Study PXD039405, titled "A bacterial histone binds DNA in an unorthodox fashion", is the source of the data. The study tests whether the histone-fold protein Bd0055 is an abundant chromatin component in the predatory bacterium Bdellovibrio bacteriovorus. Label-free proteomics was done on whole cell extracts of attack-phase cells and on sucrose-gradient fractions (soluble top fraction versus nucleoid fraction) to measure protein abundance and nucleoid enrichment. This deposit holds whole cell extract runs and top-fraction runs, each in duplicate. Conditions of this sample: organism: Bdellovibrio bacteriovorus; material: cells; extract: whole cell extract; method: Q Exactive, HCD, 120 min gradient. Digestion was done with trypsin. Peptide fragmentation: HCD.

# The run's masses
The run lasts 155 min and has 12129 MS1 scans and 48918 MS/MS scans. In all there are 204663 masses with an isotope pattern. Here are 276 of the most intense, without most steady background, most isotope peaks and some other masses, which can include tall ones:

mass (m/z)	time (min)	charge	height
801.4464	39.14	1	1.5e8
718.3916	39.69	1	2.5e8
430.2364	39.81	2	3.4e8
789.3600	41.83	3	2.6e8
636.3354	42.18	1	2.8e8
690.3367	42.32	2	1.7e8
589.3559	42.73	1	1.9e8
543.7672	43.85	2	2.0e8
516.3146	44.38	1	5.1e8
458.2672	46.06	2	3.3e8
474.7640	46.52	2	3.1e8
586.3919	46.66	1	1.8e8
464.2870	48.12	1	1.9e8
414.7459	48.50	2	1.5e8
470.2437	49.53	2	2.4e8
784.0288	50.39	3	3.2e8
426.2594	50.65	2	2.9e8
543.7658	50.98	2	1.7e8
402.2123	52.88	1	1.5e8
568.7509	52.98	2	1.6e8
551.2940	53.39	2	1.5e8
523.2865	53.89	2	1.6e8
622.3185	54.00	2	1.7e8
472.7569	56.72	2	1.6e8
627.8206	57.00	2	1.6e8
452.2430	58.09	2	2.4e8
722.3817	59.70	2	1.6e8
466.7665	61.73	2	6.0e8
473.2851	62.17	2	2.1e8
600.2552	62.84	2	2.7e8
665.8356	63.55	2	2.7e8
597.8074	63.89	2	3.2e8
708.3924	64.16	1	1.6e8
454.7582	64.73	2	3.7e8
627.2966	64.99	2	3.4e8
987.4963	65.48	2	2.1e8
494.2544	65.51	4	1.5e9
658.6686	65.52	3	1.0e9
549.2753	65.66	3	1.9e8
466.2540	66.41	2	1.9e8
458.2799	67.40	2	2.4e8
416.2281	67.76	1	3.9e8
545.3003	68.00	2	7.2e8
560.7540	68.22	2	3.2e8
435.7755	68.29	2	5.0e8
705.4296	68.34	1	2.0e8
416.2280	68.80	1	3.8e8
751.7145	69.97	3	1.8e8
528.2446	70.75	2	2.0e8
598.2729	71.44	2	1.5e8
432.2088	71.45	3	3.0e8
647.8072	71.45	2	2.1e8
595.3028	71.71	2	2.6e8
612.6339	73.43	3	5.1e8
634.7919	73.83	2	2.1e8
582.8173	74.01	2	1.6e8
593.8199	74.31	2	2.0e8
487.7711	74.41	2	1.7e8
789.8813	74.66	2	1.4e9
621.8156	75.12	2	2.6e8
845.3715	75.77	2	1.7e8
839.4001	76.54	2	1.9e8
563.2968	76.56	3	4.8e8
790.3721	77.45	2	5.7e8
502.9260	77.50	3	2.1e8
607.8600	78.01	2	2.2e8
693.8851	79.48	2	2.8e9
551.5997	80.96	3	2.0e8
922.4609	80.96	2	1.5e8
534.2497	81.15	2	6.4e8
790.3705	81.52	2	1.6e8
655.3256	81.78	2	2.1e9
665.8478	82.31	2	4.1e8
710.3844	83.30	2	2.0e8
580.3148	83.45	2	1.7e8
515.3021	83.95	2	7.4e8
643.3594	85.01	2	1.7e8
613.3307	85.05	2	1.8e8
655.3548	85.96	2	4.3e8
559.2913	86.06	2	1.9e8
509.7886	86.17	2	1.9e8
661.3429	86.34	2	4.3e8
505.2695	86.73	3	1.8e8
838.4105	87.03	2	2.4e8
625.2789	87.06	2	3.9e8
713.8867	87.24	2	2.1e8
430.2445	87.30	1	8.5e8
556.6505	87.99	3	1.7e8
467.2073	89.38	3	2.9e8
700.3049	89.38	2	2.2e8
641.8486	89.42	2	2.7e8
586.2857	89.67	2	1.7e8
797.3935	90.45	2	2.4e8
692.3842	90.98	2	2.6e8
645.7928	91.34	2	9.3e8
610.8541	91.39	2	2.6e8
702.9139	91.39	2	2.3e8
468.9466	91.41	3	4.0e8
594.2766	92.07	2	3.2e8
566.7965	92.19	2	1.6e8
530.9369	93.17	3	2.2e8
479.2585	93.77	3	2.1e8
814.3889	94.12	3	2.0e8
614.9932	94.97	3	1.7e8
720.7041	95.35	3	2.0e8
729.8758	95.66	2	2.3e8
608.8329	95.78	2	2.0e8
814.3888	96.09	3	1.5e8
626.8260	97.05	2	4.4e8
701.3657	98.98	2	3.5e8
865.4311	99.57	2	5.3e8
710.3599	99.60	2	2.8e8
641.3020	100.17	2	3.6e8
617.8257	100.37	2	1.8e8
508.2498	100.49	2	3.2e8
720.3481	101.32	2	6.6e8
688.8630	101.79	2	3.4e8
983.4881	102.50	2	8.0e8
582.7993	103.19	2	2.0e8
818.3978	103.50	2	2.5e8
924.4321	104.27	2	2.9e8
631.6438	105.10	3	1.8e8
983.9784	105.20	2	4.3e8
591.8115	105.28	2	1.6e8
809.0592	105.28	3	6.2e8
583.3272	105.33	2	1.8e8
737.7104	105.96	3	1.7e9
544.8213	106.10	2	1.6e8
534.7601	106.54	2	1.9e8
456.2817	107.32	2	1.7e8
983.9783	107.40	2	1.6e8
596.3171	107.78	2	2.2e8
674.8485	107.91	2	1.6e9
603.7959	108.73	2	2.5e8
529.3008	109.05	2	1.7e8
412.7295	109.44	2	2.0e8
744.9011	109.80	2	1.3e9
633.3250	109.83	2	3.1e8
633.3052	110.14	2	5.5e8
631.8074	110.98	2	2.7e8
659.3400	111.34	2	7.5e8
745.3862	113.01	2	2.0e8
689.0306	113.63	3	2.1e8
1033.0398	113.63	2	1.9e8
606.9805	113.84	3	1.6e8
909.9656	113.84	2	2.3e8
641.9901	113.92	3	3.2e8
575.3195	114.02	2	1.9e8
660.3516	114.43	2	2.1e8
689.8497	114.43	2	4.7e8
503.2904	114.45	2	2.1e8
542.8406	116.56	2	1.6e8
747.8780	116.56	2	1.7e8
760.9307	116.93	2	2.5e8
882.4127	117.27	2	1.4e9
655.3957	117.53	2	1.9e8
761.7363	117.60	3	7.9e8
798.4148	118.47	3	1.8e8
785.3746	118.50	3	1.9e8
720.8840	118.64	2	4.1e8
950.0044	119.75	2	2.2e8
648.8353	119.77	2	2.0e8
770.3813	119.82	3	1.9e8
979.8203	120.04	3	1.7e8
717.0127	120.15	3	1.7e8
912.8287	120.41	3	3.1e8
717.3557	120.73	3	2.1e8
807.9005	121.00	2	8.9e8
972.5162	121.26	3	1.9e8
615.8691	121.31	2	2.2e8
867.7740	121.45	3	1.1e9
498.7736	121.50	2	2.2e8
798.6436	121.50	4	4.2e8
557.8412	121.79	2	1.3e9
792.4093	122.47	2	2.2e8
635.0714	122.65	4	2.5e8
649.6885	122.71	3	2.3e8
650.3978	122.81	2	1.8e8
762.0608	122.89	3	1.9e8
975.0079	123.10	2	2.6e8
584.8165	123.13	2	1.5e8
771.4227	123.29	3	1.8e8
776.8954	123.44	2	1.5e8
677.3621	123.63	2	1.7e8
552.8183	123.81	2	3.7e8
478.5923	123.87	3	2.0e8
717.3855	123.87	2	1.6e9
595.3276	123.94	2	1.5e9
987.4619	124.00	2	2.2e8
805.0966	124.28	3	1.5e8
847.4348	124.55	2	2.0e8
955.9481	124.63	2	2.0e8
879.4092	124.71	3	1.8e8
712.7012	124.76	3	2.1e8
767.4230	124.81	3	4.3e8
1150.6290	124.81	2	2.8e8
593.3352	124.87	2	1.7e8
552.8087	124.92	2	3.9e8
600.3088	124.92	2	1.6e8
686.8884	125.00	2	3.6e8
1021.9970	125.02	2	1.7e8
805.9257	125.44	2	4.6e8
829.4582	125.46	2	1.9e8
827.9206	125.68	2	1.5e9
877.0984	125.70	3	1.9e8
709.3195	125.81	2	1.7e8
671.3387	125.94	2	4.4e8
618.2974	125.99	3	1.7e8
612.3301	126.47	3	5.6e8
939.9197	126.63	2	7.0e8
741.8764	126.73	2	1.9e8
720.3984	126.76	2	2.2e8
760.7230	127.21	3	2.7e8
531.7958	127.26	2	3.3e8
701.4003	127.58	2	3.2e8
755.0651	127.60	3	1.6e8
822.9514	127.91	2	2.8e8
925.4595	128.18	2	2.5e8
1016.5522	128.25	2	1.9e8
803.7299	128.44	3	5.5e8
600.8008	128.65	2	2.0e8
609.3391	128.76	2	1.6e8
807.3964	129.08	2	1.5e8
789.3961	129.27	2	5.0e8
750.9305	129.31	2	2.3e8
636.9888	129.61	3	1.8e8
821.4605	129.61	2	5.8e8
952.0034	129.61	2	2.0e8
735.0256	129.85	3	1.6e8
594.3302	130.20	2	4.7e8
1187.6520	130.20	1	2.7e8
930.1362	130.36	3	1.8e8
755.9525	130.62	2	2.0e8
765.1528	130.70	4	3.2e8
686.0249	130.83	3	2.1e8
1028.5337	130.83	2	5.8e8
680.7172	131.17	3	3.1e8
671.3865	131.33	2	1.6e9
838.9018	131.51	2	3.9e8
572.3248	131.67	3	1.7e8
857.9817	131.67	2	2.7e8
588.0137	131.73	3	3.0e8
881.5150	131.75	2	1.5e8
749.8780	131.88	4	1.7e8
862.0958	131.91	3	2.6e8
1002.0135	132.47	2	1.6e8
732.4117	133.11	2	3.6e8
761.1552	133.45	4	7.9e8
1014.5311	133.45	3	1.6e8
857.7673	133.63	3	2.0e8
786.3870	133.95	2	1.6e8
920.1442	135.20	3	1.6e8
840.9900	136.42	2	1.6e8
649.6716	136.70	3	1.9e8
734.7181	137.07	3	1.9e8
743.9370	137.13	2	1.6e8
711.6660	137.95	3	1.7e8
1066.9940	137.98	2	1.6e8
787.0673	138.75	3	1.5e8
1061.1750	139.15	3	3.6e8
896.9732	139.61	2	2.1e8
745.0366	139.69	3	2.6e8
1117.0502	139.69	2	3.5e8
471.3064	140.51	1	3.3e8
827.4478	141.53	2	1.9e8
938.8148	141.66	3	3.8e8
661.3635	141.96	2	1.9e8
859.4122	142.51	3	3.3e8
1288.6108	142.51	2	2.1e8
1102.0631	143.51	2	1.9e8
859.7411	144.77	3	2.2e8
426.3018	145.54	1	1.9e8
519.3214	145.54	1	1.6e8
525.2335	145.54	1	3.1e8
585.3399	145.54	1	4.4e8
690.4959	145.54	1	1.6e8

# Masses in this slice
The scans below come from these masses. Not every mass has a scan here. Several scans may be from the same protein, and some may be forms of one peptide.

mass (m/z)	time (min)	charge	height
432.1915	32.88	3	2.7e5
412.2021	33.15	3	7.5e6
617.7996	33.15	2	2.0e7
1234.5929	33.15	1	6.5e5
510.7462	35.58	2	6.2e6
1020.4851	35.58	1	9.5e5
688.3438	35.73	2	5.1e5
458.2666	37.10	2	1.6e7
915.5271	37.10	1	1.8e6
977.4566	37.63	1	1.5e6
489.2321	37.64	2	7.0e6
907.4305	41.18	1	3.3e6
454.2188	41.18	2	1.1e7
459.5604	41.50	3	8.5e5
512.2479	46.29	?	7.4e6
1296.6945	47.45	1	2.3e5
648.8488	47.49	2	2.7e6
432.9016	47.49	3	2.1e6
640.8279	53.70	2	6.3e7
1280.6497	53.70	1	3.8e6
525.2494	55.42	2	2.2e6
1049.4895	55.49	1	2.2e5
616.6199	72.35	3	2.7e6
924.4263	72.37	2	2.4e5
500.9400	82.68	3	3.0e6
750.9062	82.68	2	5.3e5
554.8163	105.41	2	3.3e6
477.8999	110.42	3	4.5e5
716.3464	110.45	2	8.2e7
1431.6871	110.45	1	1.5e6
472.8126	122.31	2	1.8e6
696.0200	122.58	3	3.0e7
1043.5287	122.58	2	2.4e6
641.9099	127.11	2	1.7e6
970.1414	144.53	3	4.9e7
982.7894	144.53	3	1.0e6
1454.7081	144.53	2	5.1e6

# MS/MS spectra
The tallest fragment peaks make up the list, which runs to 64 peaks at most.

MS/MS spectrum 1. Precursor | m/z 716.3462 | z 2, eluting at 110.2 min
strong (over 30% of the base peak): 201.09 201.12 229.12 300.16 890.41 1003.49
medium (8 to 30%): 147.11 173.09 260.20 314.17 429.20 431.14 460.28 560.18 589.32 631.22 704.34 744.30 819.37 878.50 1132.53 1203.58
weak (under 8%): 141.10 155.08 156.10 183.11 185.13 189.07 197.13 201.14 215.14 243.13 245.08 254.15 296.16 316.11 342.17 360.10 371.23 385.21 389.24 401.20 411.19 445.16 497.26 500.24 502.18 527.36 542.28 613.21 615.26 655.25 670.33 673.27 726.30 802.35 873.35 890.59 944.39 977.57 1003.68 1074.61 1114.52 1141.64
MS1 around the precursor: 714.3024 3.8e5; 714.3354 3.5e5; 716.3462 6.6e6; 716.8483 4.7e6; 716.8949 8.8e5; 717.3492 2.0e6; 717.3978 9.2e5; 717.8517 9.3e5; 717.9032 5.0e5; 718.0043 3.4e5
Peptide: DIAELADDEAEIK
Match confidence: 99%
Runners-up: none in contention
Source protein: Uncharacterized protein (Bd0161, Q6MRC7)
Peak annotations: 147.11 y1; 260.20 y2; 389.24 y3; 460.28 y4; 589.32 y5; 704.34 y6; 819.37 y7; 890.41 y8; 1003.49 y9; 1132.53 y10; 1203.58 y11; 229.12 b2; 300.16 b3; 429.20 b4; 542.28 b5; 371.23 y3-H2O; 802.35 y7-NH3; 1114.52 y10-H2O; 411.19 b4-H2O; 201.12 a2; 401.20 a4; 173.09 internal AE-CO; 185.13 internal IA; 201.09 internal AE; 215.14 internal EL-CO; 243.13 internal EL; 245.08 internal DE; 296.16 internal IAE-H2O; 314.17 internal IAE; 316.11 internal DEA; 360.10 internal DDE; 385.21 internal AELA; 431.14 internal ADDE; 445.16 internal DEAE

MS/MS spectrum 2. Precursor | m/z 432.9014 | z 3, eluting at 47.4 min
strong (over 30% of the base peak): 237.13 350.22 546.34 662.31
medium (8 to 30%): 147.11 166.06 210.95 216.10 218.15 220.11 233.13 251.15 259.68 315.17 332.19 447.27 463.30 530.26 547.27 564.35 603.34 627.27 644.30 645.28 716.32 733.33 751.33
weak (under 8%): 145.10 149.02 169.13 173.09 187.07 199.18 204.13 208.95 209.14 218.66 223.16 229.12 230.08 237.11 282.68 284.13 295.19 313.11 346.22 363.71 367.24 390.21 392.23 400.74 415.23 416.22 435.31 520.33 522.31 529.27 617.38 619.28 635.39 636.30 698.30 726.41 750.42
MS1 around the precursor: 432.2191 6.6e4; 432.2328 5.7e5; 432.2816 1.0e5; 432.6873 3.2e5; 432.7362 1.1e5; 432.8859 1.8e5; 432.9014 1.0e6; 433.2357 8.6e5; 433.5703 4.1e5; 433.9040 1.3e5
Peptide: VHLITADNTNAK
Match confidence: 99%
Runners-up: none in contention
Source protein: Uncharacterized protein (Bd2746, Q6MJM7)
Peak annotations: 147.11 y1; 332.19 y3; 662.31 y6; 237.13 b2; 350.22 b3; 463.30 b4; 564.35 b5; 282.68 b5²⁺; 635.39 b6; 315.17 y3-NH3; 415.23 y4-H2O; 416.22 y4-NH3; 529.27 y5-H2O; 530.26 y5-NH3; 644.30 y6-H2O; 645.28 y6-NH3; 716.32 y7-NH3; 546.34 b5-H2O; 617.38 b6-H2O; 209.14 a2; 435.31 a4; 145.10 internal TA-CO; 173.09 internal TA; 187.07 internal AD; 216.10 internal NT; 223.16 internal HL-CO; 230.08 internal DN; 251.15 internal HL

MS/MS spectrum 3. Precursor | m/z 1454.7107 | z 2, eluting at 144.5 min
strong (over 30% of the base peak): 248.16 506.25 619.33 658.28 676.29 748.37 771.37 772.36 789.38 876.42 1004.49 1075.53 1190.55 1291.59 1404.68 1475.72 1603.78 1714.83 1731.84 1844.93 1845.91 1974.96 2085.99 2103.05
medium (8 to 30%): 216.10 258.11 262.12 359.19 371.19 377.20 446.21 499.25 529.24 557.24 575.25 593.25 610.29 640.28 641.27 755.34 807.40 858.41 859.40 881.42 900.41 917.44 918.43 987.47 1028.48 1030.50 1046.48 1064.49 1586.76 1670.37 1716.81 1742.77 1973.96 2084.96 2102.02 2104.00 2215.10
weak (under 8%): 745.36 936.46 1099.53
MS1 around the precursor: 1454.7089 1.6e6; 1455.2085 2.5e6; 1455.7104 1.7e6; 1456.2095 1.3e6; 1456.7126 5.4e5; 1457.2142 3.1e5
Peptide: ETFNTTIQELQQALTDAQQELEETK
Match confidence: 99%
Runners-up: none in contention
Source protein: Uncharacterized protein (Bd0161, Q6MRC7)
Peak annotations: 248.16 y2; 377.20 y3; 506.25 y4; 619.33 y5; 748.37 y6; 876.42 y7; 1004.49 y8; 1075.53 y9; 1190.55 y10; 1291.59 y11; 1404.68 y12; 1475.72 y13; 1603.78 y14; 1731.84 y15; 1844.93 y16; 1973.96 y17; 2102.02 y18; 2215.10 y19; 593.25 b5; 807.40 b7; 1064.49 b9; 359.19 y3-H2O; 858.41 y7-H2O; 859.40 y7-NH3; 987.47 y8-NH3; 1586.76 y14-NH3; 575.25 b5-H2O; 676.29 b6-H2O; 789.38 b7-H2O; 917.44 b8-H2O; 918.43 b8-NH3; 1046.48 b9-H2O; 216.10 internal NT; 258.11 internal QE; 262.12 internal FN; 371.19 internal IQE; 499.25 internal QELQ; 1974.96 y17 13C

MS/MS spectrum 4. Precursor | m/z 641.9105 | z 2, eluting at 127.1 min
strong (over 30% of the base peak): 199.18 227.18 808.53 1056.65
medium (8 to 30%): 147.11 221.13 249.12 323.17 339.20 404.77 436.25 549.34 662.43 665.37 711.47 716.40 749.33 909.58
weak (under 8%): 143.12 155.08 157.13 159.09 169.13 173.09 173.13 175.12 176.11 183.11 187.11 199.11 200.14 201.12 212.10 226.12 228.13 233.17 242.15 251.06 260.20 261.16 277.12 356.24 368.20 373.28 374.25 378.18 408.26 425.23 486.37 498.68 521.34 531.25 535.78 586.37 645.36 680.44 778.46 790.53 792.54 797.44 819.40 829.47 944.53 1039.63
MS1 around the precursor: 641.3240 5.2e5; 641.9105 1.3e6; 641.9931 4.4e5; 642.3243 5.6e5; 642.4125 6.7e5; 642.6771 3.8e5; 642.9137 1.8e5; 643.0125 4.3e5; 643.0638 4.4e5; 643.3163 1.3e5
Peptide: IIFTPPQILLK
Match confidence: 99%
Runners-up: none in contention
Source protein: UDP-N-acetyl-D-quinovosamine 4-epimerase (Bd1697, Q6MMD8)
Peak annotations: 147.11 y1; 260.20 y2; 373.28 y3; 486.37 y4; 711.47 y6; 356.24 y6²⁺; 808.53 y7; 404.77 y7²⁺; 909.58 y8; 1056.65 y9; 227.18 b2; 374.25 b3; 199.18 a2; 199.11 internal TP; 221.13 internal FT-CO; 226.12 internal PQ; 233.17 internal IF-CO; 242.15 internal QI; 249.12 internal FT; 261.16 internal IF; 323.17 internal PPQ; 339.20 internal PQI; 436.25 internal PPQI; 549.34 internal PPQIL; 662.43 internal PPQILL

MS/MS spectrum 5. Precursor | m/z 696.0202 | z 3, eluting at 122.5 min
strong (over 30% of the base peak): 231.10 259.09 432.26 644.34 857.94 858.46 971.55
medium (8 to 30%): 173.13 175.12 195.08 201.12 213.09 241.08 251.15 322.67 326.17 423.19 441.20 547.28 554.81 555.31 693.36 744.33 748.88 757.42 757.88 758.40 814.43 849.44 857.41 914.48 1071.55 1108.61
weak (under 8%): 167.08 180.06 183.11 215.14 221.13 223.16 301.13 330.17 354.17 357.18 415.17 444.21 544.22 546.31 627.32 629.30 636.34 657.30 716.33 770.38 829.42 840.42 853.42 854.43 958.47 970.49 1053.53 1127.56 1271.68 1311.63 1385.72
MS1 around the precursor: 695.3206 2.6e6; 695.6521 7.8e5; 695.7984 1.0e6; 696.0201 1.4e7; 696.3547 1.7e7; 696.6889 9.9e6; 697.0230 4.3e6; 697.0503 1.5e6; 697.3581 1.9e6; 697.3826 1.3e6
Peptide: EEISLENYHLTLPDGSLR
Match confidence: 99%
Runners-up: none in contention
Source protein: Uncharacterized protein (Bd2746, Q6MJM7)
Peak annotations: 175.12 y1; 432.26 y4; 547.28 y5; 644.34 y6; 322.67 y6²⁺; 757.42 y7; 858.46 y8; 971.55 y9; 1108.61 y10; 554.81 y10²⁺; 1271.68 y11; 636.34 y11²⁺; 1385.72 y12; 693.36 y12²⁺; 757.88 y13²⁺; 814.43 y14²⁺; 857.94 y15²⁺; 914.48 y16²⁺; 259.09 b2; 770.38 b13²⁺; 748.88 y13-H2O²⁺; 970.49 y17-NH3²⁺; 241.08 b2-H2O; 354.17 b3-H2O; 441.20 b4-H2O; 1311.63 b11-H2O; 231.10 a2; 173.13 internal IS-CO; 183.11 internal IS-H2O; 201.12 internal IS; 213.09 internal PD; 215.14 internal LT; 223.16 internal HL-CO; 251.15 internal HL; 301.13 internal YH; 326.17 internal LPD; 330.17 internal EIS; 357.18 internal LEN; 415.17 internal NYH; 444.21 internal SLEN; 544.22 internal ENYH; 555.31 y10²⁺ 13C

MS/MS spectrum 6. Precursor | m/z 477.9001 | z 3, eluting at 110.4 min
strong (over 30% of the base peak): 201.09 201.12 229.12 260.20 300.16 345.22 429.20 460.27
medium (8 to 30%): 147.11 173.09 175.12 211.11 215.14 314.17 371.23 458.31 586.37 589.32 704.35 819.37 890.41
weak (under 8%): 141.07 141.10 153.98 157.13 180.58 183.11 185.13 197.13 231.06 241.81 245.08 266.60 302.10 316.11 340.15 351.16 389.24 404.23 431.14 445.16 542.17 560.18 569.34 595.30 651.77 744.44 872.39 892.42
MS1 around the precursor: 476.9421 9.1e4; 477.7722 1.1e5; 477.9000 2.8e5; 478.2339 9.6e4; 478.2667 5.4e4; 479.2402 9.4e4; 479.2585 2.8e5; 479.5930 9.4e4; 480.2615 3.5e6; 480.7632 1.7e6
The same neutral mass as scan 1, in a different charge state and at about the same time. Recurring here: that scan's y1, y2, y3, y4, y5, y6, y7 and y8.
Peptide: DIAELADDEAEIK
Match confidence: 99%
Runners-up: none in contention
Source protein: Uncharacterized protein (Bd0161, Q6MRC7)
Peak annotations: 147.11 y1; 260.20 y2; 389.24 y3; 460.27 y4; 589.32 y5; 704.35 y6; 819.37 y7; 890.41 y8; 229.12 b2; 300.16 b3; 429.20 b4; 371.23 y3-H2O; 872.39 y8-H2O; 211.11 b2-H2O; 595.30 b6-H2O; 201.12 a2; 157.13 internal IA-CO; 173.09 internal AE-CO; 185.13 internal IA; 201.09 internal AE; 231.06 internal DD; 245.08 internal DE; 302.10 internal ADD; 314.17 internal IAE; 316.11 internal DEA; 431.14 internal ADDE

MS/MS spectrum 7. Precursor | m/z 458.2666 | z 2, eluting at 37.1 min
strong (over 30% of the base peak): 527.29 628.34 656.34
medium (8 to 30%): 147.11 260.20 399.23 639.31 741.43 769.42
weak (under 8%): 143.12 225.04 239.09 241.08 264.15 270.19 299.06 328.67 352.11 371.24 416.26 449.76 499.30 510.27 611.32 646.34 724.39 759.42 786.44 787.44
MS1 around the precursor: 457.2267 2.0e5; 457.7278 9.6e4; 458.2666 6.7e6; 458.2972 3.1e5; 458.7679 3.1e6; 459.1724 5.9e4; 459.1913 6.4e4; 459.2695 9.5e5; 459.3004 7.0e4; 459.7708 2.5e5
Peptide: RLEQEIK
Match confidence: 99%
Runners-up: none in contention
Source protein: Uncharacterized protein (Bd0161, Q6MRC7)
Peak annotations: 147.11 y1; 260.20 y2; 646.34 y5; 759.42 y6; 270.19 b2; 399.23 b3; 527.29 b4; 264.15 b4²⁺; 656.34 b5; 328.67 b5²⁺; 769.42 b6; 510.27 b4-NH3; 639.31 b5-NH3; 371.24 a3; 499.30 a4; 628.34 a5; 741.43 a6; 449.76 parent-NH3²⁺

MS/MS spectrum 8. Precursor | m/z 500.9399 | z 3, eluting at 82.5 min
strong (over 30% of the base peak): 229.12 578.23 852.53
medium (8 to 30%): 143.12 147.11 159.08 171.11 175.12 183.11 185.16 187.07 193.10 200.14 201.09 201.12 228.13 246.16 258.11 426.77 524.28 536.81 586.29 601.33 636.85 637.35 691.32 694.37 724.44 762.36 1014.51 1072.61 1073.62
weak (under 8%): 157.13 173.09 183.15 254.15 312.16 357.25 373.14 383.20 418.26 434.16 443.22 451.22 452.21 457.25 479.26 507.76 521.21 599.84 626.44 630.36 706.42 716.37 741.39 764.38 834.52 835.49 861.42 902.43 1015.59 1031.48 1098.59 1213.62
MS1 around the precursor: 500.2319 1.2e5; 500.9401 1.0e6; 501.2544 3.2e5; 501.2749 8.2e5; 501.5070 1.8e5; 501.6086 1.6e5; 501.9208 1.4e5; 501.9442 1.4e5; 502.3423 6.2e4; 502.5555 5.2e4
Peptide: LDAEGYPERLPLK
Match confidence: 99%
Runners-up: none in contention
Source protein: Uncharacterized protein (Bd2746, Q6MJM7)
Peak annotations: 147.11 y1; 357.25 y3; 626.44 y5; 852.53 y7; 426.77 y7²⁺; 1015.59 y8; 1072.61 y9; 536.81 y9²⁺; 601.33 y10²⁺; 636.85 y11²⁺; 694.37 y12²⁺; 229.12 b2; 1031.48 b9; 834.52 y7-H2O; 418.26 y7-NH3²⁺; 201.12 a2; 159.08 internal DA-CO; 173.09 internal AE-CO; 187.07 internal DA; 201.09 internal AE; 258.11 internal AEG; 373.14 internal DAEG; 383.20 internal PER; 706.42 internal PERLPL; 637.35 y11²⁺ 13C; 1073.62 y9 13C

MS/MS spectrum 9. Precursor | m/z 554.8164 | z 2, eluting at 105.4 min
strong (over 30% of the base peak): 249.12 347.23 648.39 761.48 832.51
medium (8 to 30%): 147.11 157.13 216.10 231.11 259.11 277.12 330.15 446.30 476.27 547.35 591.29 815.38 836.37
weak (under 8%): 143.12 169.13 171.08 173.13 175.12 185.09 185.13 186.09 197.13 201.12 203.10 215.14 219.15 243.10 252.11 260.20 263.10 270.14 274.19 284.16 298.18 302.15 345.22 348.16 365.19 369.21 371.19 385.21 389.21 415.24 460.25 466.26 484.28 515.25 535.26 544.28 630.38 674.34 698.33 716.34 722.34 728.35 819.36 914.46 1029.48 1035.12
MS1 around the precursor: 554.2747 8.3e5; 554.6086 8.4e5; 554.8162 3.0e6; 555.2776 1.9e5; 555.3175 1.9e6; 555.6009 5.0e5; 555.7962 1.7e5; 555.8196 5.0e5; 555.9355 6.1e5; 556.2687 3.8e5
Peptide: EFAITTVSLK
Match confidence: 99%
Runners-up: none in contention
Source protein: UDP-N-acetyl-D-quinovosamine 4-epimerase (Bd1697, Q6MMD8)
Peak annotations: 147.11 y1; 260.20 y2; 347.23 y3; 446.30 y4; 547.35 y5; 648.39 y6; 761.48 y7; 832.51 y8; 277.12 b2; 348.16 b3; 630.38 y6-H2O; 259.11 b2-H2O; 330.15 b3-H2O; 544.28 b5-H2O; 249.12 a2; 157.13 internal AI-CO; 173.13 internal TV-CO; 185.09 internal TT-H2O; 185.13 internal AI; 197.13 internal IT-H2O; 201.12 internal TV; 203.10 internal TT; 215.14 internal IT; 389.21 internal TTVS
Probable second peptide in the scan: TNVGLFDVSHMGEVR/3 at m/z 554.28, with 175.12 y1; 216.10 b2; 274.19 y2; 460.25 y4; 591.29 y5; 728.35 y6; 815.38 y7; 914.46 y8; 1029.48 y9

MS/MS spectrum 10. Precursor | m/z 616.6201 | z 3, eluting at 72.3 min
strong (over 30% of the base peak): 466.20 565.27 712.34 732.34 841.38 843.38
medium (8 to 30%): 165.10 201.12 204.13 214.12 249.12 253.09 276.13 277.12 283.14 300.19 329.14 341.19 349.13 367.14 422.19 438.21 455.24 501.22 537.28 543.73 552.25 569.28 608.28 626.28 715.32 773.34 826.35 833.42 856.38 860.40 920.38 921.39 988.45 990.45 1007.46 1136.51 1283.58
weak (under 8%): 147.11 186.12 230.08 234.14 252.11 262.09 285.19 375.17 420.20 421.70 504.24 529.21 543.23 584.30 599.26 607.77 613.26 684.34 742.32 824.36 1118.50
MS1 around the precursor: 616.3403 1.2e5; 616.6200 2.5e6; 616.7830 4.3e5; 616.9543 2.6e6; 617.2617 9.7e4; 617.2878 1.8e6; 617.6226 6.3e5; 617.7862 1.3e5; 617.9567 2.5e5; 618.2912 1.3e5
Peptide: HDNVVFEFQYNNHGK
Match confidence: 99%
Runners-up: none in contention
Source protein: Uncharacterized protein (Bd2746, Q6MJM7)
Peak annotations: 147.11 y1; 204.13 y2; 341.19 y3; 455.24 y4; 569.28 y5; 732.34 y6; 860.40 y7; 1007.46 y8; 504.24 y8²⁺; 1136.51 y9; 1283.58 y10; 253.09 b2; 367.14 b3; 466.20 b4; 565.27 b5; 283.14 b5²⁺; 712.34 b6; 841.38 b7; 988.45 b8; 186.12 y2-H2O; 438.21 y4-NH3; 552.25 y5-NH3; 843.38 y7-NH3; 422.19 y7-NH3²⁺; 990.45 y8-NH3; 1118.50 y9-H2O; 349.13 b3-H2O; 824.36 b7-NH3; 537.28 a5; 684.34 a6; 214.12 internal NV; 230.08 internal DN; 249.12 internal FE-CO; 252.11 internal NH; 276.13 internal FQ; 277.12 internal FE; 329.14 internal DNV; 529.21 internal YNNH

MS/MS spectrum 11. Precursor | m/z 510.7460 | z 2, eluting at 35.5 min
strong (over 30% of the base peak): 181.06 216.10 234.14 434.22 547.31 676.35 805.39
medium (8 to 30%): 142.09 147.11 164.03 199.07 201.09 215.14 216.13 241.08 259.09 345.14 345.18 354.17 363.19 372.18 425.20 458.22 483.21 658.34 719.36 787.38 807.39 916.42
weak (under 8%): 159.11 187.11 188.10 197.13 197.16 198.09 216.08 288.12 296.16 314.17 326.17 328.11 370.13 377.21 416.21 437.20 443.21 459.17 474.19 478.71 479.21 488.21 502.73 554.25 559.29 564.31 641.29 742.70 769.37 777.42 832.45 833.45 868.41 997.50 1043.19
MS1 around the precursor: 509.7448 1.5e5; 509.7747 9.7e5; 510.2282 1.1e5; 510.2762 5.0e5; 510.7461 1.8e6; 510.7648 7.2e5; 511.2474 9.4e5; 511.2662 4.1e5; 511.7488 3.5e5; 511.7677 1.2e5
Peptide: SQEEIAESK
Match confidence: 99%
Runners-up: none in contention
Source protein: Uncharacterized protein (Bd0161, Q6MRC7)
Peak annotations: 147.11 y1; 234.14 y2; 363.19 y3; 434.22 y4; 547.31 y5; 676.35 y6; 805.39 y7; 216.10 b2; 345.14 b3; 474.19 b4; 216.13 y2-H2O; 345.18 y3-H2O; 416.21 y4-H2O; 658.34 y6-H2O; 787.38 y7-H2O; 916.42 y8-NH3; 458.22 y8-H2O²⁺; 198.09 b2-H2O; 199.07 b2-NH3; 328.11 b3-NH3; 188.10 a2; 201.09 internal AE; 241.08 internal EE-H2O; 259.09 internal EE; 288.12 internal AES; 296.16 internal EIA-H2O; 314.17 internal EIA; 354.17 internal EEI-H2O; 372.18 internal EEI; 443.21 internal EEIA

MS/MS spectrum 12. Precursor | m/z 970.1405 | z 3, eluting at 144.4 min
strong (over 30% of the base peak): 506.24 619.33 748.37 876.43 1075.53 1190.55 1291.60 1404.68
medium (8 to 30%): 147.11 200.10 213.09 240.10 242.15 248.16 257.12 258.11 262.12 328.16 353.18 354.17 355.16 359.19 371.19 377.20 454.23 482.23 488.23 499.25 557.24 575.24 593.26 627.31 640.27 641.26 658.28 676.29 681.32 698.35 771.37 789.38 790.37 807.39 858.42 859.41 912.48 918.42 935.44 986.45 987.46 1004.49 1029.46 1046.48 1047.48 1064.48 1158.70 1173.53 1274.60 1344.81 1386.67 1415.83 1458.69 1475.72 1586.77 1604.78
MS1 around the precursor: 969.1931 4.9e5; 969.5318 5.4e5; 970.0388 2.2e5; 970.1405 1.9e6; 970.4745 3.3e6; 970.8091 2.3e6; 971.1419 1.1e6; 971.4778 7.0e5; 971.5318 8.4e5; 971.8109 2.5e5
Same neutral mass as scan 3, at another charge and at about the same time. Recurring here: scan 3's y6, y7, y8, y9, y10, y11, y12 and y13.
Peptide: ETFNTTIQELQQALTDAQQELEETK
Match confidence: 99%
Runners-up: none in contention
Source protein: Uncharacterized protein (Bd0161, Q6MRC7)
Peak annotations: 147.11 y1; 248.16 y2; 377.20 y3; 506.24 y4; 619.33 y5; 748.37 y6; 876.43 y7; 1004.49 y8; 1075.53 y9; 1190.55 y10; 1291.60 y11; 1404.68 y12; 1475.72 y13; 593.26 b5; 807.39 b7; 935.44 b8; 1064.48 b9; 359.19 y3-H2O; 488.23 y4-H2O; 858.42 y7-H2O; 859.41 y7-NH3; 987.46 y8-NH3; 1173.53 y10-NH3; 1386.67 y12-H2O; 1458.69 y13-NH3; 213.09 b2-H2O; 575.24 b5-H2O; 676.29 b6-H2O; 789.38 b7-H2O; 918.42 b8-NH3; 1046.48 b9-H2O; 200.10 internal QA; 240.10 internal QE-H2O; 242.15 internal IQ; 257.12 internal QQ; 258.11 internal QE; 262.12 internal FN; 328.16 internal QQA; 353.18 internal IQE-H2O; 371.19 internal IQE; 499.25 internal QELQ; 1047.48 b9-H2O 13C

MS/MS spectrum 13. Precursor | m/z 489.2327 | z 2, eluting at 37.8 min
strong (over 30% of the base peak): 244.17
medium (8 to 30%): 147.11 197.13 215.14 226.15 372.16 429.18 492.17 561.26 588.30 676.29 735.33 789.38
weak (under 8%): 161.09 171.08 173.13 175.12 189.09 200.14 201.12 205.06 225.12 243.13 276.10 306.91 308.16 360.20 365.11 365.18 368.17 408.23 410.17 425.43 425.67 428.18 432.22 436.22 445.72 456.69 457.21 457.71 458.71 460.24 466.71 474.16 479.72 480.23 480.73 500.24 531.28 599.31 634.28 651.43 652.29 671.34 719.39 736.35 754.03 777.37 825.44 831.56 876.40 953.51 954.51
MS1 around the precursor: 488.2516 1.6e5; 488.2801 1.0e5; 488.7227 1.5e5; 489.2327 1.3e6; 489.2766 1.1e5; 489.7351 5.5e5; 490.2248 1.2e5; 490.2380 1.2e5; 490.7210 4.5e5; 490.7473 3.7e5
Peptide: TSLDEQER
Match confidence: 95%
Runners-up: none in contention
Source protein: Uncharacterized protein (Bd0161, Q6MRC7)
Peak annotations: 175.12 y1; 432.22 y3; 561.26 y4; 676.29 y5; 789.38 y6; 876.40 y7; 189.09 b2; 171.08 b2-H2O; 161.09 a2; 480.23 parent-H2O²⁺
Probable second peptide in the scan: EIM[Oxidation]GATDPK/2 at m/z 489.23, with 147.11 y1; 243.13 b2; 244.17 y2; 460.24 y4; 531.28 y5; 588.30 y6; 735.33 y7

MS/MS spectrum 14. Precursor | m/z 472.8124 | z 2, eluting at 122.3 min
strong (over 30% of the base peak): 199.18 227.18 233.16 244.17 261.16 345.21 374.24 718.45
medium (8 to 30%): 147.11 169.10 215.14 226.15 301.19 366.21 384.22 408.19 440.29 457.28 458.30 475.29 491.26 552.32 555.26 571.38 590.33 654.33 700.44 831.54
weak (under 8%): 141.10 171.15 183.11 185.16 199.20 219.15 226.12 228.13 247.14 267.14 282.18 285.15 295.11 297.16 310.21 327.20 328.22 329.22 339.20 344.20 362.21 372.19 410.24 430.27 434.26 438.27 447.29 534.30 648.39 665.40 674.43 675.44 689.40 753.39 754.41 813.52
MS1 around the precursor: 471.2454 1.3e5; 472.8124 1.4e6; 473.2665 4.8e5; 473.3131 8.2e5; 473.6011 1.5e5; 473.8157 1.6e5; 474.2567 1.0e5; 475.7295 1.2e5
Peptide: ILFLLTPK
Match confidence: 99%
Runners-up: none in contention
Source protein: UDP-N-acetyl-D-quinovosamine 4-epimerase (Bd1697, Q6MMD8)
Peak annotations: 147.11 y1; 244.17 y2; 345.21 y3; 458.30 y4; 571.38 y5; 718.45 y6; 831.54 y7; 227.18 b2; 374.24 b3; 226.15 y2-H2O; 327.20 y3-H2O; 440.29 y4-H2O; 700.44 y6-H2O; 813.52 y7-H2O; 199.18 a2; 215.14 internal LT; 233.16 internal LF-CO; 261.16 internal LF; 310.21 internal LLT-H2O; 328.22 internal LLT; 475.29 internal FLLT

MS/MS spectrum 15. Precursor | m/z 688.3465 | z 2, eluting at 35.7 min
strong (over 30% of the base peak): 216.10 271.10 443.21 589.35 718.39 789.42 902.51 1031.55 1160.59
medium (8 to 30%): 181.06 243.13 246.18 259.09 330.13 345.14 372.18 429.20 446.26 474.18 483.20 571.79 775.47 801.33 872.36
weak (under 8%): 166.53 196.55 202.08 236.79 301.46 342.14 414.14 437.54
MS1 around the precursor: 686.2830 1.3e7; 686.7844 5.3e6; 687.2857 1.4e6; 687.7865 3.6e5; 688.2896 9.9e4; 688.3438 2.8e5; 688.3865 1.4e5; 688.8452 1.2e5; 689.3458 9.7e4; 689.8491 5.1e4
Relative to scan 11, the neutral mass is about 355.20 Da heavier. Shared peaks include scan 11's b2, b3 and b4. Shifted by that mass: that scan's y2 to 589.35 (y5 here), y3 to 718.39 (y6 here), y4 to 789.42 (y7 here), y5 to 902.51 (y8 here), y6 to 1031.55 (y9 here).
Peptide: SQEEIAESK[Carbamidomethyl]AAR
Match confidence: 70%
Runners-up: none in contention
Source protein: Uncharacterized protein (Bd0161, Q6MRC7), if the peptide is right
Peak annotations: 589.35 y5; 718.39 y6; 789.42 y7; 902.51 y8; 1031.55 y9; 1160.59 y10; 216.10 b2; 345.14 b3; 474.18 b4; 571.79 y10-H2O²⁺; 243.13 internal EI; 259.09 internal EE; 372.18 internal EEI; 443.21 internal EEIA

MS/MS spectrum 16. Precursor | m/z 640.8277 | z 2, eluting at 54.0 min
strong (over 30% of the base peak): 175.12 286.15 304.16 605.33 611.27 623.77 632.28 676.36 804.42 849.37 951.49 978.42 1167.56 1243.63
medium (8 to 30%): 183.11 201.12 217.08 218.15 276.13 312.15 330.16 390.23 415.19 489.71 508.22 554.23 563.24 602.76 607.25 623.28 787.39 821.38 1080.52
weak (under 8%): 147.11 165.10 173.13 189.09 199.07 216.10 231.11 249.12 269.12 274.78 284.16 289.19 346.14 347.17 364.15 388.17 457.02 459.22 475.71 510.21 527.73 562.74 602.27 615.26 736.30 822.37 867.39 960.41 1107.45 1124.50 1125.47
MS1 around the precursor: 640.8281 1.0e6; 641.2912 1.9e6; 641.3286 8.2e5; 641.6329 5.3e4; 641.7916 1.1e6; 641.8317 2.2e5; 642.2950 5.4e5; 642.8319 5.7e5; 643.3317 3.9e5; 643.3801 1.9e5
Peptide: ISEFQASQTAAK
Match confidence: 99%
Runners-up: none in contention
Source protein: Uncharacterized protein (Bd0161, Q6MRC7)
Peak annotations: 147.11 y1; 218.15 y2; 289.19 y3; 390.23 y4; 605.33 y6; 676.36 y7; 804.42 y8; 951.49 y9; 1080.52 y10; 1167.56 y11; 201.12 b2; 330.16 b3; 787.39 y8-NH3; 183.11 b2-H2O; 312.15 b3-H2O; 459.22 b4-H2O; 173.13 a2; 346.14 internal SEF-H2O; 347.17 internal FQA; 364.15 internal SEF; 415.19 internal QASQ

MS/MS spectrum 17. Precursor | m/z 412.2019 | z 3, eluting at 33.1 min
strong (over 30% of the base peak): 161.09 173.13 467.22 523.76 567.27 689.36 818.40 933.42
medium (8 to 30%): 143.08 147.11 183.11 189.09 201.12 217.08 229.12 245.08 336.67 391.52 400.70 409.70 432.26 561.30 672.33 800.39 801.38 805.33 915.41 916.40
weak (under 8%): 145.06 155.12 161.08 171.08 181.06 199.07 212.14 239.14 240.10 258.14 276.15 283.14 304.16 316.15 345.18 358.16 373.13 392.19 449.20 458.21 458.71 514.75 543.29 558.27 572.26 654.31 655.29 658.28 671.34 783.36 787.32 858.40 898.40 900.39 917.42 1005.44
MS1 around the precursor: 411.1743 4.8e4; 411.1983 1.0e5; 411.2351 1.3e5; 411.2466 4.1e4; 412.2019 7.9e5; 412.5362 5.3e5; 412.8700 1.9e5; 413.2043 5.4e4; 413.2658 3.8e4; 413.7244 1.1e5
Compared with scan 13, the neutral mass is about 257.13 Da heavier. Recurring here: scan 13's b2. Shifted by that mass: that scan's y1 to 432.26 (y3 here), y3 to 689.36 (y5 here), y4 to 818.40 (y6 here), y5 to 933.42 (y7 here).
Peptide: TSLDEQEREK
Match confidence: 99%
Runners-up: none in contention
Source protein: Uncharacterized protein (Bd0161, Q6MRC7)
Peak annotations: 147.11 y1; 276.15 y2; 432.26 y3; 561.30 y4; 689.36 y5; 345.18 y5²⁺; 818.40 y6; 409.70 y6²⁺; 933.42 y7; 467.22 y7²⁺; 523.76 y8²⁺; 567.27 y9²⁺; 189.09 b2; 258.14 y2-H2O; 543.29 y4-H2O; 671.34 y5-H2O; 672.33 y5-NH3; 336.67 y5-NH3²⁺; 800.39 y6-H2O; 801.38 y6-NH3; 400.70 y6-H2O²⁺; 915.41 y7-H2O; 916.40 y7-NH3; 458.21 y7-H2O²⁺; 514.75 y8-H2O²⁺; 558.27 y9-H2O²⁺; 171.08 b2-H2O; 161.09 a2; 173.13 internal SL-CO; 183.11 internal SL-H2O; 201.12 internal SL; 217.08 internal DE-CO; 229.12 internal LD; 245.08 internal DE; 316.15 internal SLD; 358.16 internal LDE; 373.13 internal DEQ

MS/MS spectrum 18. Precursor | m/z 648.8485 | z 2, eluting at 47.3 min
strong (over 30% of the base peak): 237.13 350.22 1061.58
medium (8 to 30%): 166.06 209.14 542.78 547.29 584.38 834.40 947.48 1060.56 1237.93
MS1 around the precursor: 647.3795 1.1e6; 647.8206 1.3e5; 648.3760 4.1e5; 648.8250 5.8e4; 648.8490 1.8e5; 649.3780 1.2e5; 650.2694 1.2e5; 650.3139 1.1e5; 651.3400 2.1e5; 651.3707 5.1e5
Peptide: VHLITADNTNAK
Match confidence: 90%
Runners-up: none in contention
Source protein: Uncharacterized protein (Bd2746, Q6MJM7)
Peak annotations: 547.29 y5; 834.40 y8; 947.48 y9; 1060.56 y10; 237.13 b2; 350.22 b3; 209.14 a2

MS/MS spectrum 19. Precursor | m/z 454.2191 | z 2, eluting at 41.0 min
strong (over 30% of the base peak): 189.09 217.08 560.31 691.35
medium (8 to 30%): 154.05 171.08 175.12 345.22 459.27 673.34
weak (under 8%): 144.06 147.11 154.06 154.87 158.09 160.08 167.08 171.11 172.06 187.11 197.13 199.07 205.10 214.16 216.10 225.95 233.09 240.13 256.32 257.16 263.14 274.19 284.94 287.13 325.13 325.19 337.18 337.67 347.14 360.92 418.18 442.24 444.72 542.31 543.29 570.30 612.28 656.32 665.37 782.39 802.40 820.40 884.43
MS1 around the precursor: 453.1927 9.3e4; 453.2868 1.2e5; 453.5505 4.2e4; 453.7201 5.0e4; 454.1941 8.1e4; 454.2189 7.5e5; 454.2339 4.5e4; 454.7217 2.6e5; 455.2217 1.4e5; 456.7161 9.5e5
Peptide: SEMTNAVR
Match confidence: 99%
Runners-up: none in contention
Source protein: Uncharacterized protein (Bd0161, Q6MRC7)
Peak annotations: 175.12 y1; 274.19 y2; 345.22 y3; 459.27 y4; 560.31 y5; 691.35 y6; 820.40 y7; 217.08 b2; 158.09 y1-NH3; 257.16 y2-NH3; 442.24 y4-NH3; 542.31 y5-H2O; 543.29 y5-NH3; 673.34 y6-H2O; 337.18 y6-H2O²⁺; 337.67 y6-NH3²⁺; 199.07 b2-H2O; 189.09 a2; 171.11 internal AV; 205.10 internal MT-CO; 216.10 internal TN; 233.09 internal MT; 287.13 internal TNA; 347.14 internal MTN; 418.18 internal MTNA

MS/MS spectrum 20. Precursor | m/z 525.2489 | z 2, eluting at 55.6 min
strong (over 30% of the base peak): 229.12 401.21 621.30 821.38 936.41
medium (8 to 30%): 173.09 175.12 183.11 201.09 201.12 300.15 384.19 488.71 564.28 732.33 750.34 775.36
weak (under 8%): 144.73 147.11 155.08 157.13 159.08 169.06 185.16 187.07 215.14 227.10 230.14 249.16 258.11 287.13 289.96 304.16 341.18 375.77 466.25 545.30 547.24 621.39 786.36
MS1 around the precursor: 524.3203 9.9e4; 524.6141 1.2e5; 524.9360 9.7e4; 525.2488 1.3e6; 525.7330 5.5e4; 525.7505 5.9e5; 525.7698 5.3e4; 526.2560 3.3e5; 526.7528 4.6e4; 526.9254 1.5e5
Compared with scan 8, this peptide measures about 451.31 Da lighter. The peaks in common include scan 8's b2. Moved by the same mass: scan 8's y5 to 175.12 (y1 here), y7 to 401.21 (y3 here), y8 to 564.28 (y4 here), y9 to 621.30 (y5 here).
Peptide: LDAEGYPER
Match confidence: 99%
Runners-up: none in contention
Source protein: Uncharacterized protein (Bd2746, Q6MJM7)
Peak annotations: 175.12 y1; 304.16 y2; 401.21 y3; 564.28 y4; 621.30 y5; 750.34 y6; 821.38 y7; 936.41 y8; 229.12 b2; 300.15 b3; 287.13 y2-NH3; 384.19 y3-NH3; 732.33 y6-H2O; 201.12 a2; 159.08 internal DA-CO; 173.09 internal AE-CO; 187.07 internal DA; 201.09 internal AE; 227.10 internal PE; 258.11 internal AEG

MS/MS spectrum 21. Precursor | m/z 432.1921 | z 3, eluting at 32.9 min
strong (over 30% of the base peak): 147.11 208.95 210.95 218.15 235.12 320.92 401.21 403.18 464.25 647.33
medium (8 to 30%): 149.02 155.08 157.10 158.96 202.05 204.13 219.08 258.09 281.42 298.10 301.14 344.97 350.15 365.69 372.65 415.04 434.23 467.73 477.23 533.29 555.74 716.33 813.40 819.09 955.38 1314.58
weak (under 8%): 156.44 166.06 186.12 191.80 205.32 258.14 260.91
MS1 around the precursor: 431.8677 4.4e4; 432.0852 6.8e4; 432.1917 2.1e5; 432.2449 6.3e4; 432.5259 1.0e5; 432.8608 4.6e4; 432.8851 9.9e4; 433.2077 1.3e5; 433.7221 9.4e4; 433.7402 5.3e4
Peptide: SPC[Carbamidomethyl]HPHDPYGK
Match confidence: 99%
Runners-up: none in contention
Source protein: UDP-N-acetyl-D-quinovosamine 4-epimerase (Bd1697, Q6MMD8)
Peak annotations: 147.11 y1; 204.13 y2; 464.25 y4; 716.33 y6; 813.40 y7; 555.74 y9²⁺; 403.18 y10³⁺; 186.12 y2-H2O; 157.10 a2

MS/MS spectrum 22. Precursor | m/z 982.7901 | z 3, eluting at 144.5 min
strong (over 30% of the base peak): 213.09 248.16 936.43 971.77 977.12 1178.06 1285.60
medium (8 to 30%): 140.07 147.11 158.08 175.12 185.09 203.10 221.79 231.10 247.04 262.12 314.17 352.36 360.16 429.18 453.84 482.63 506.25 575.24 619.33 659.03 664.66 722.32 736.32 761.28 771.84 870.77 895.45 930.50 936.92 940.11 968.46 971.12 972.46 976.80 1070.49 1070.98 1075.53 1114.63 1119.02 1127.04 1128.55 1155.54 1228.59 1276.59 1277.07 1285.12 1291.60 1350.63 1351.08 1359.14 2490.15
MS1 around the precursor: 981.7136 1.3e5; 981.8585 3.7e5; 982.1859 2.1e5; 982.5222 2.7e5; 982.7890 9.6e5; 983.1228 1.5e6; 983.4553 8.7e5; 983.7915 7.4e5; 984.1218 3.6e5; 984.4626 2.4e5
Peptide: ETFNTTIQELQQALTDAQQELEETK with a calcium ion in place of two protons (+37.947 Da); the site is not settled
Match confidence: 40%
Runners-up: none in contention
Source protein: Uncharacterized protein (Bd0161, Q6MRC7), if the peptide is right
Peak annotations: 147.11 y1; 248.16 y2; 506.25 y4; 619.33 y5; 1075.53 y9; 1291.60 y11; 1070.49 y18²⁺; 1127.04 y19²⁺; 231.10 b2; 1276.59 y22-NH3²⁺; 213.09 b2-H2O; 360.16 b3-H2O; 575.24 b5-H2O; 203.10 a2; 977.12 parent-NH3³⁺

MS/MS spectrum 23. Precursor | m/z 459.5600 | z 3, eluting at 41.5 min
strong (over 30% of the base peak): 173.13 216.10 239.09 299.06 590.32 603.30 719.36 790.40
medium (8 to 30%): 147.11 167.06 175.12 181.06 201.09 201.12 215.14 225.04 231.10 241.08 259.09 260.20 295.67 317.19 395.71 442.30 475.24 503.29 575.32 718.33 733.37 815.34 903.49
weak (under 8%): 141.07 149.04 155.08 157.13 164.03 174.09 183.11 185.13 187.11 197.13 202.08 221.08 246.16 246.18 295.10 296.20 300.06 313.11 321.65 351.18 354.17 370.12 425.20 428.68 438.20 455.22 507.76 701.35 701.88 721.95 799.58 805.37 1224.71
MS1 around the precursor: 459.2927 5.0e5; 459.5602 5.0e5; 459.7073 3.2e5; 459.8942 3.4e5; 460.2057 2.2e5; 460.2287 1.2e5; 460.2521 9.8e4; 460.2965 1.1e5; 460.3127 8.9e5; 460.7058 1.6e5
Compared with scan 11, the neutral mass is about 356.18 Da heavier. The peaks in common include scan 11's b2. Shifted by that mass: scan 11's y1 to 503.29 (y4 here), y2 to 590.32 (y5 here), y4 to 790.40 (y7 here), y5 to 903.49 (y8 here).
Peptide: SQEEIAESK[Carboxymethyl]AAR
Match confidence: 75%
Runners-up: none in contention
Source protein: Uncharacterized protein (Bd0161, Q6MRC7), if the peptide is right
Peak annotations: 175.12 y1; 246.16 y2; 317.19 y3; 503.29 y4; 590.32 y5; 295.67 y5²⁺; 790.40 y7; 395.71 y7²⁺; 903.49 y8; 216.10 b2; 701.35 y6-H2O; 351.18 y6-H2O²⁺; 507.76 y9-H2O²⁺; 157.13 internal IA-CO; 185.13 internal IA; 201.09 internal AE; 231.10 internal EE-CO; 241.08 internal EE-H2O; 259.09 internal EE

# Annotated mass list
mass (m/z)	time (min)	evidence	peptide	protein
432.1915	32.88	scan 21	SPC[Carbamidomethyl]HPHDPYGK	UDP-N-acetyl-D-quinovosamine 4-epimerase (Q6MMD8)
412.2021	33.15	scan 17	TSLDEQEREK	Uncharacterized protein (Q6MRC7)
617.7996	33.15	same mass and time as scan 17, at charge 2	TSLDEQEREK	Uncharacterized protein (Q6MRC7)
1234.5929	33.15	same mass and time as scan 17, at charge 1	TSLDEQEREK	Uncharacterized protein (Q6MRC7)
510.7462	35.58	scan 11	SQEEIAESK	Uncharacterized protein (Q6MRC7)
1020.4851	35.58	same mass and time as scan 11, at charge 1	SQEEIAESK	Uncharacterized protein (Q6MRC7)
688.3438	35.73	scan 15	SQEEIAESK[Carbamidomethyl]AAR (uncertain)	Uncharacterized protein (Q6MRC7), if the peptide is right
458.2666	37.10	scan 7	RLEQEIK	Uncharacterized protein (Q6MRC7)
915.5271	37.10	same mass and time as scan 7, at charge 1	RLEQEIK	Uncharacterized protein (Q6MRC7)
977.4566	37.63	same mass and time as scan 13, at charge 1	TSLDEQER	Uncharacterized protein (Q6MRC7)
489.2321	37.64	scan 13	TSLDEQER	Uncharacterized protein (Q6MRC7)
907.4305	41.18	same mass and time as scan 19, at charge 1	SEMTNAVR	Uncharacterized protein (Q6MRC7)
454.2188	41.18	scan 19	SEMTNAVR	Uncharacterized protein (Q6MRC7)
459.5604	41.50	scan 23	SQEEIAESK[Carboxymethyl]AAR (uncertain)	Uncharacterized protein (Q6MRC7), if the peptide is right
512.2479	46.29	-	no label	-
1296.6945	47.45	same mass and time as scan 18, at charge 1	VHLITADNTNAK	Uncharacterized protein (Q6MJM7)
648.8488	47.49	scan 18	VHLITADNTNAK	Uncharacterized protein (Q6MJM7)
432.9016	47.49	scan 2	VHLITADNTNAK	Uncharacterized protein (Q6MJM7)
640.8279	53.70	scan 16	ISEFQASQTAAK	Uncharacterized protein (Q6MRC7)
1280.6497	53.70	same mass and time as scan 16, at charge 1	ISEFQASQTAAK	Uncharacterized protein (Q6MRC7)
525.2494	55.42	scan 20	LDAEGYPER	Uncharacterized protein (Q6MJM7)
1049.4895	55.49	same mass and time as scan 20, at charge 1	LDAEGYPER	Uncharacterized protein (Q6MJM7)
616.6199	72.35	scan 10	HDNVVFEFQYNNHGK	Uncharacterized protein (Q6MJM7)
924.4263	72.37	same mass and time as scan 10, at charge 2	HDNVVFEFQYNNHGK	Uncharacterized protein (Q6MJM7)
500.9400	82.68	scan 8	LDAEGYPERLPLK	Uncharacterized protein (Q6MJM7)
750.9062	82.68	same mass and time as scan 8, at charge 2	LDAEGYPERLPLK	Uncharacterized protein (Q6MJM7)
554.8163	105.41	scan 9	EFAITTVSLK	UDP-N-acetyl-D-quinovosamine 4-epimerase (Q6MMD8)
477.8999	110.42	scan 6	DIAELADDEAEIK	Uncharacterized protein (Q6MRC7)
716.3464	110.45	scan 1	DIAELADDEAEIK	Uncharacterized protein (Q6MRC7)
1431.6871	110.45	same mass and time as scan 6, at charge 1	DIAELADDEAEIK	Uncharacterized protein (Q6MRC7)
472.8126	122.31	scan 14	ILFLLTPK	UDP-N-acetyl-D-quinovosamine 4-epimerase (Q6MMD8)
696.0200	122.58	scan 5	EEISLENYHLTLPDGSLR	Uncharacterized protein (Q6MJM7)
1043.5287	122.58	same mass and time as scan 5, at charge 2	EEISLENYHLTLPDGSLR	Uncharacterized protein (Q6MJM7)
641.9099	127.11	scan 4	IIFTPPQILLK	UDP-N-acetyl-D-quinovosamine 4-epimerase (Q6MMD8)
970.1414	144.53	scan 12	ETFNTTIQELQQALTDAQQELEETK	Uncharacterized protein (Q6MRC7)
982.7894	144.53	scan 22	ETFNTTIQELQQALTDAQQELEETK + a calcium ion in place of two protons (+37.947 Da) (site open) (only a guess)	Uncharacterized protein (Q6MRC7), if the peptide is right
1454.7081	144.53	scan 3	ETFNTTIQELQQALTDAQQELEETK	Uncharacterized protein (Q6MRC7)

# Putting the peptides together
- Scans 1, 3, 6, 7, 11, 12, 13, 16, 17 and 19: 8 peptides of Uncharacterized protein (Bd0161, Q6MRC7). These scans cover residues 63-71, 158-164, 169-228 and 243-250 of its 485 residues. Scans 15, 22 and 23 may belong here too.
- Scans 2, 5, 8, 10, 18 and 20: 5 peptides of Uncharacterized protein (Bd2746, Q6MJM7). These scans cover residues 117-134, 136-147, 157-169 and 205-219 of its 231 residues.
- Scans 4, 9, 14 and 21: 4 peptides of UDP-N-acetyl-D-quinovosamine 4-epimerase (Bd1697, Q6MMD8). These scans cover residues 24-33, 115-125 and 233-251 of its 289 residues.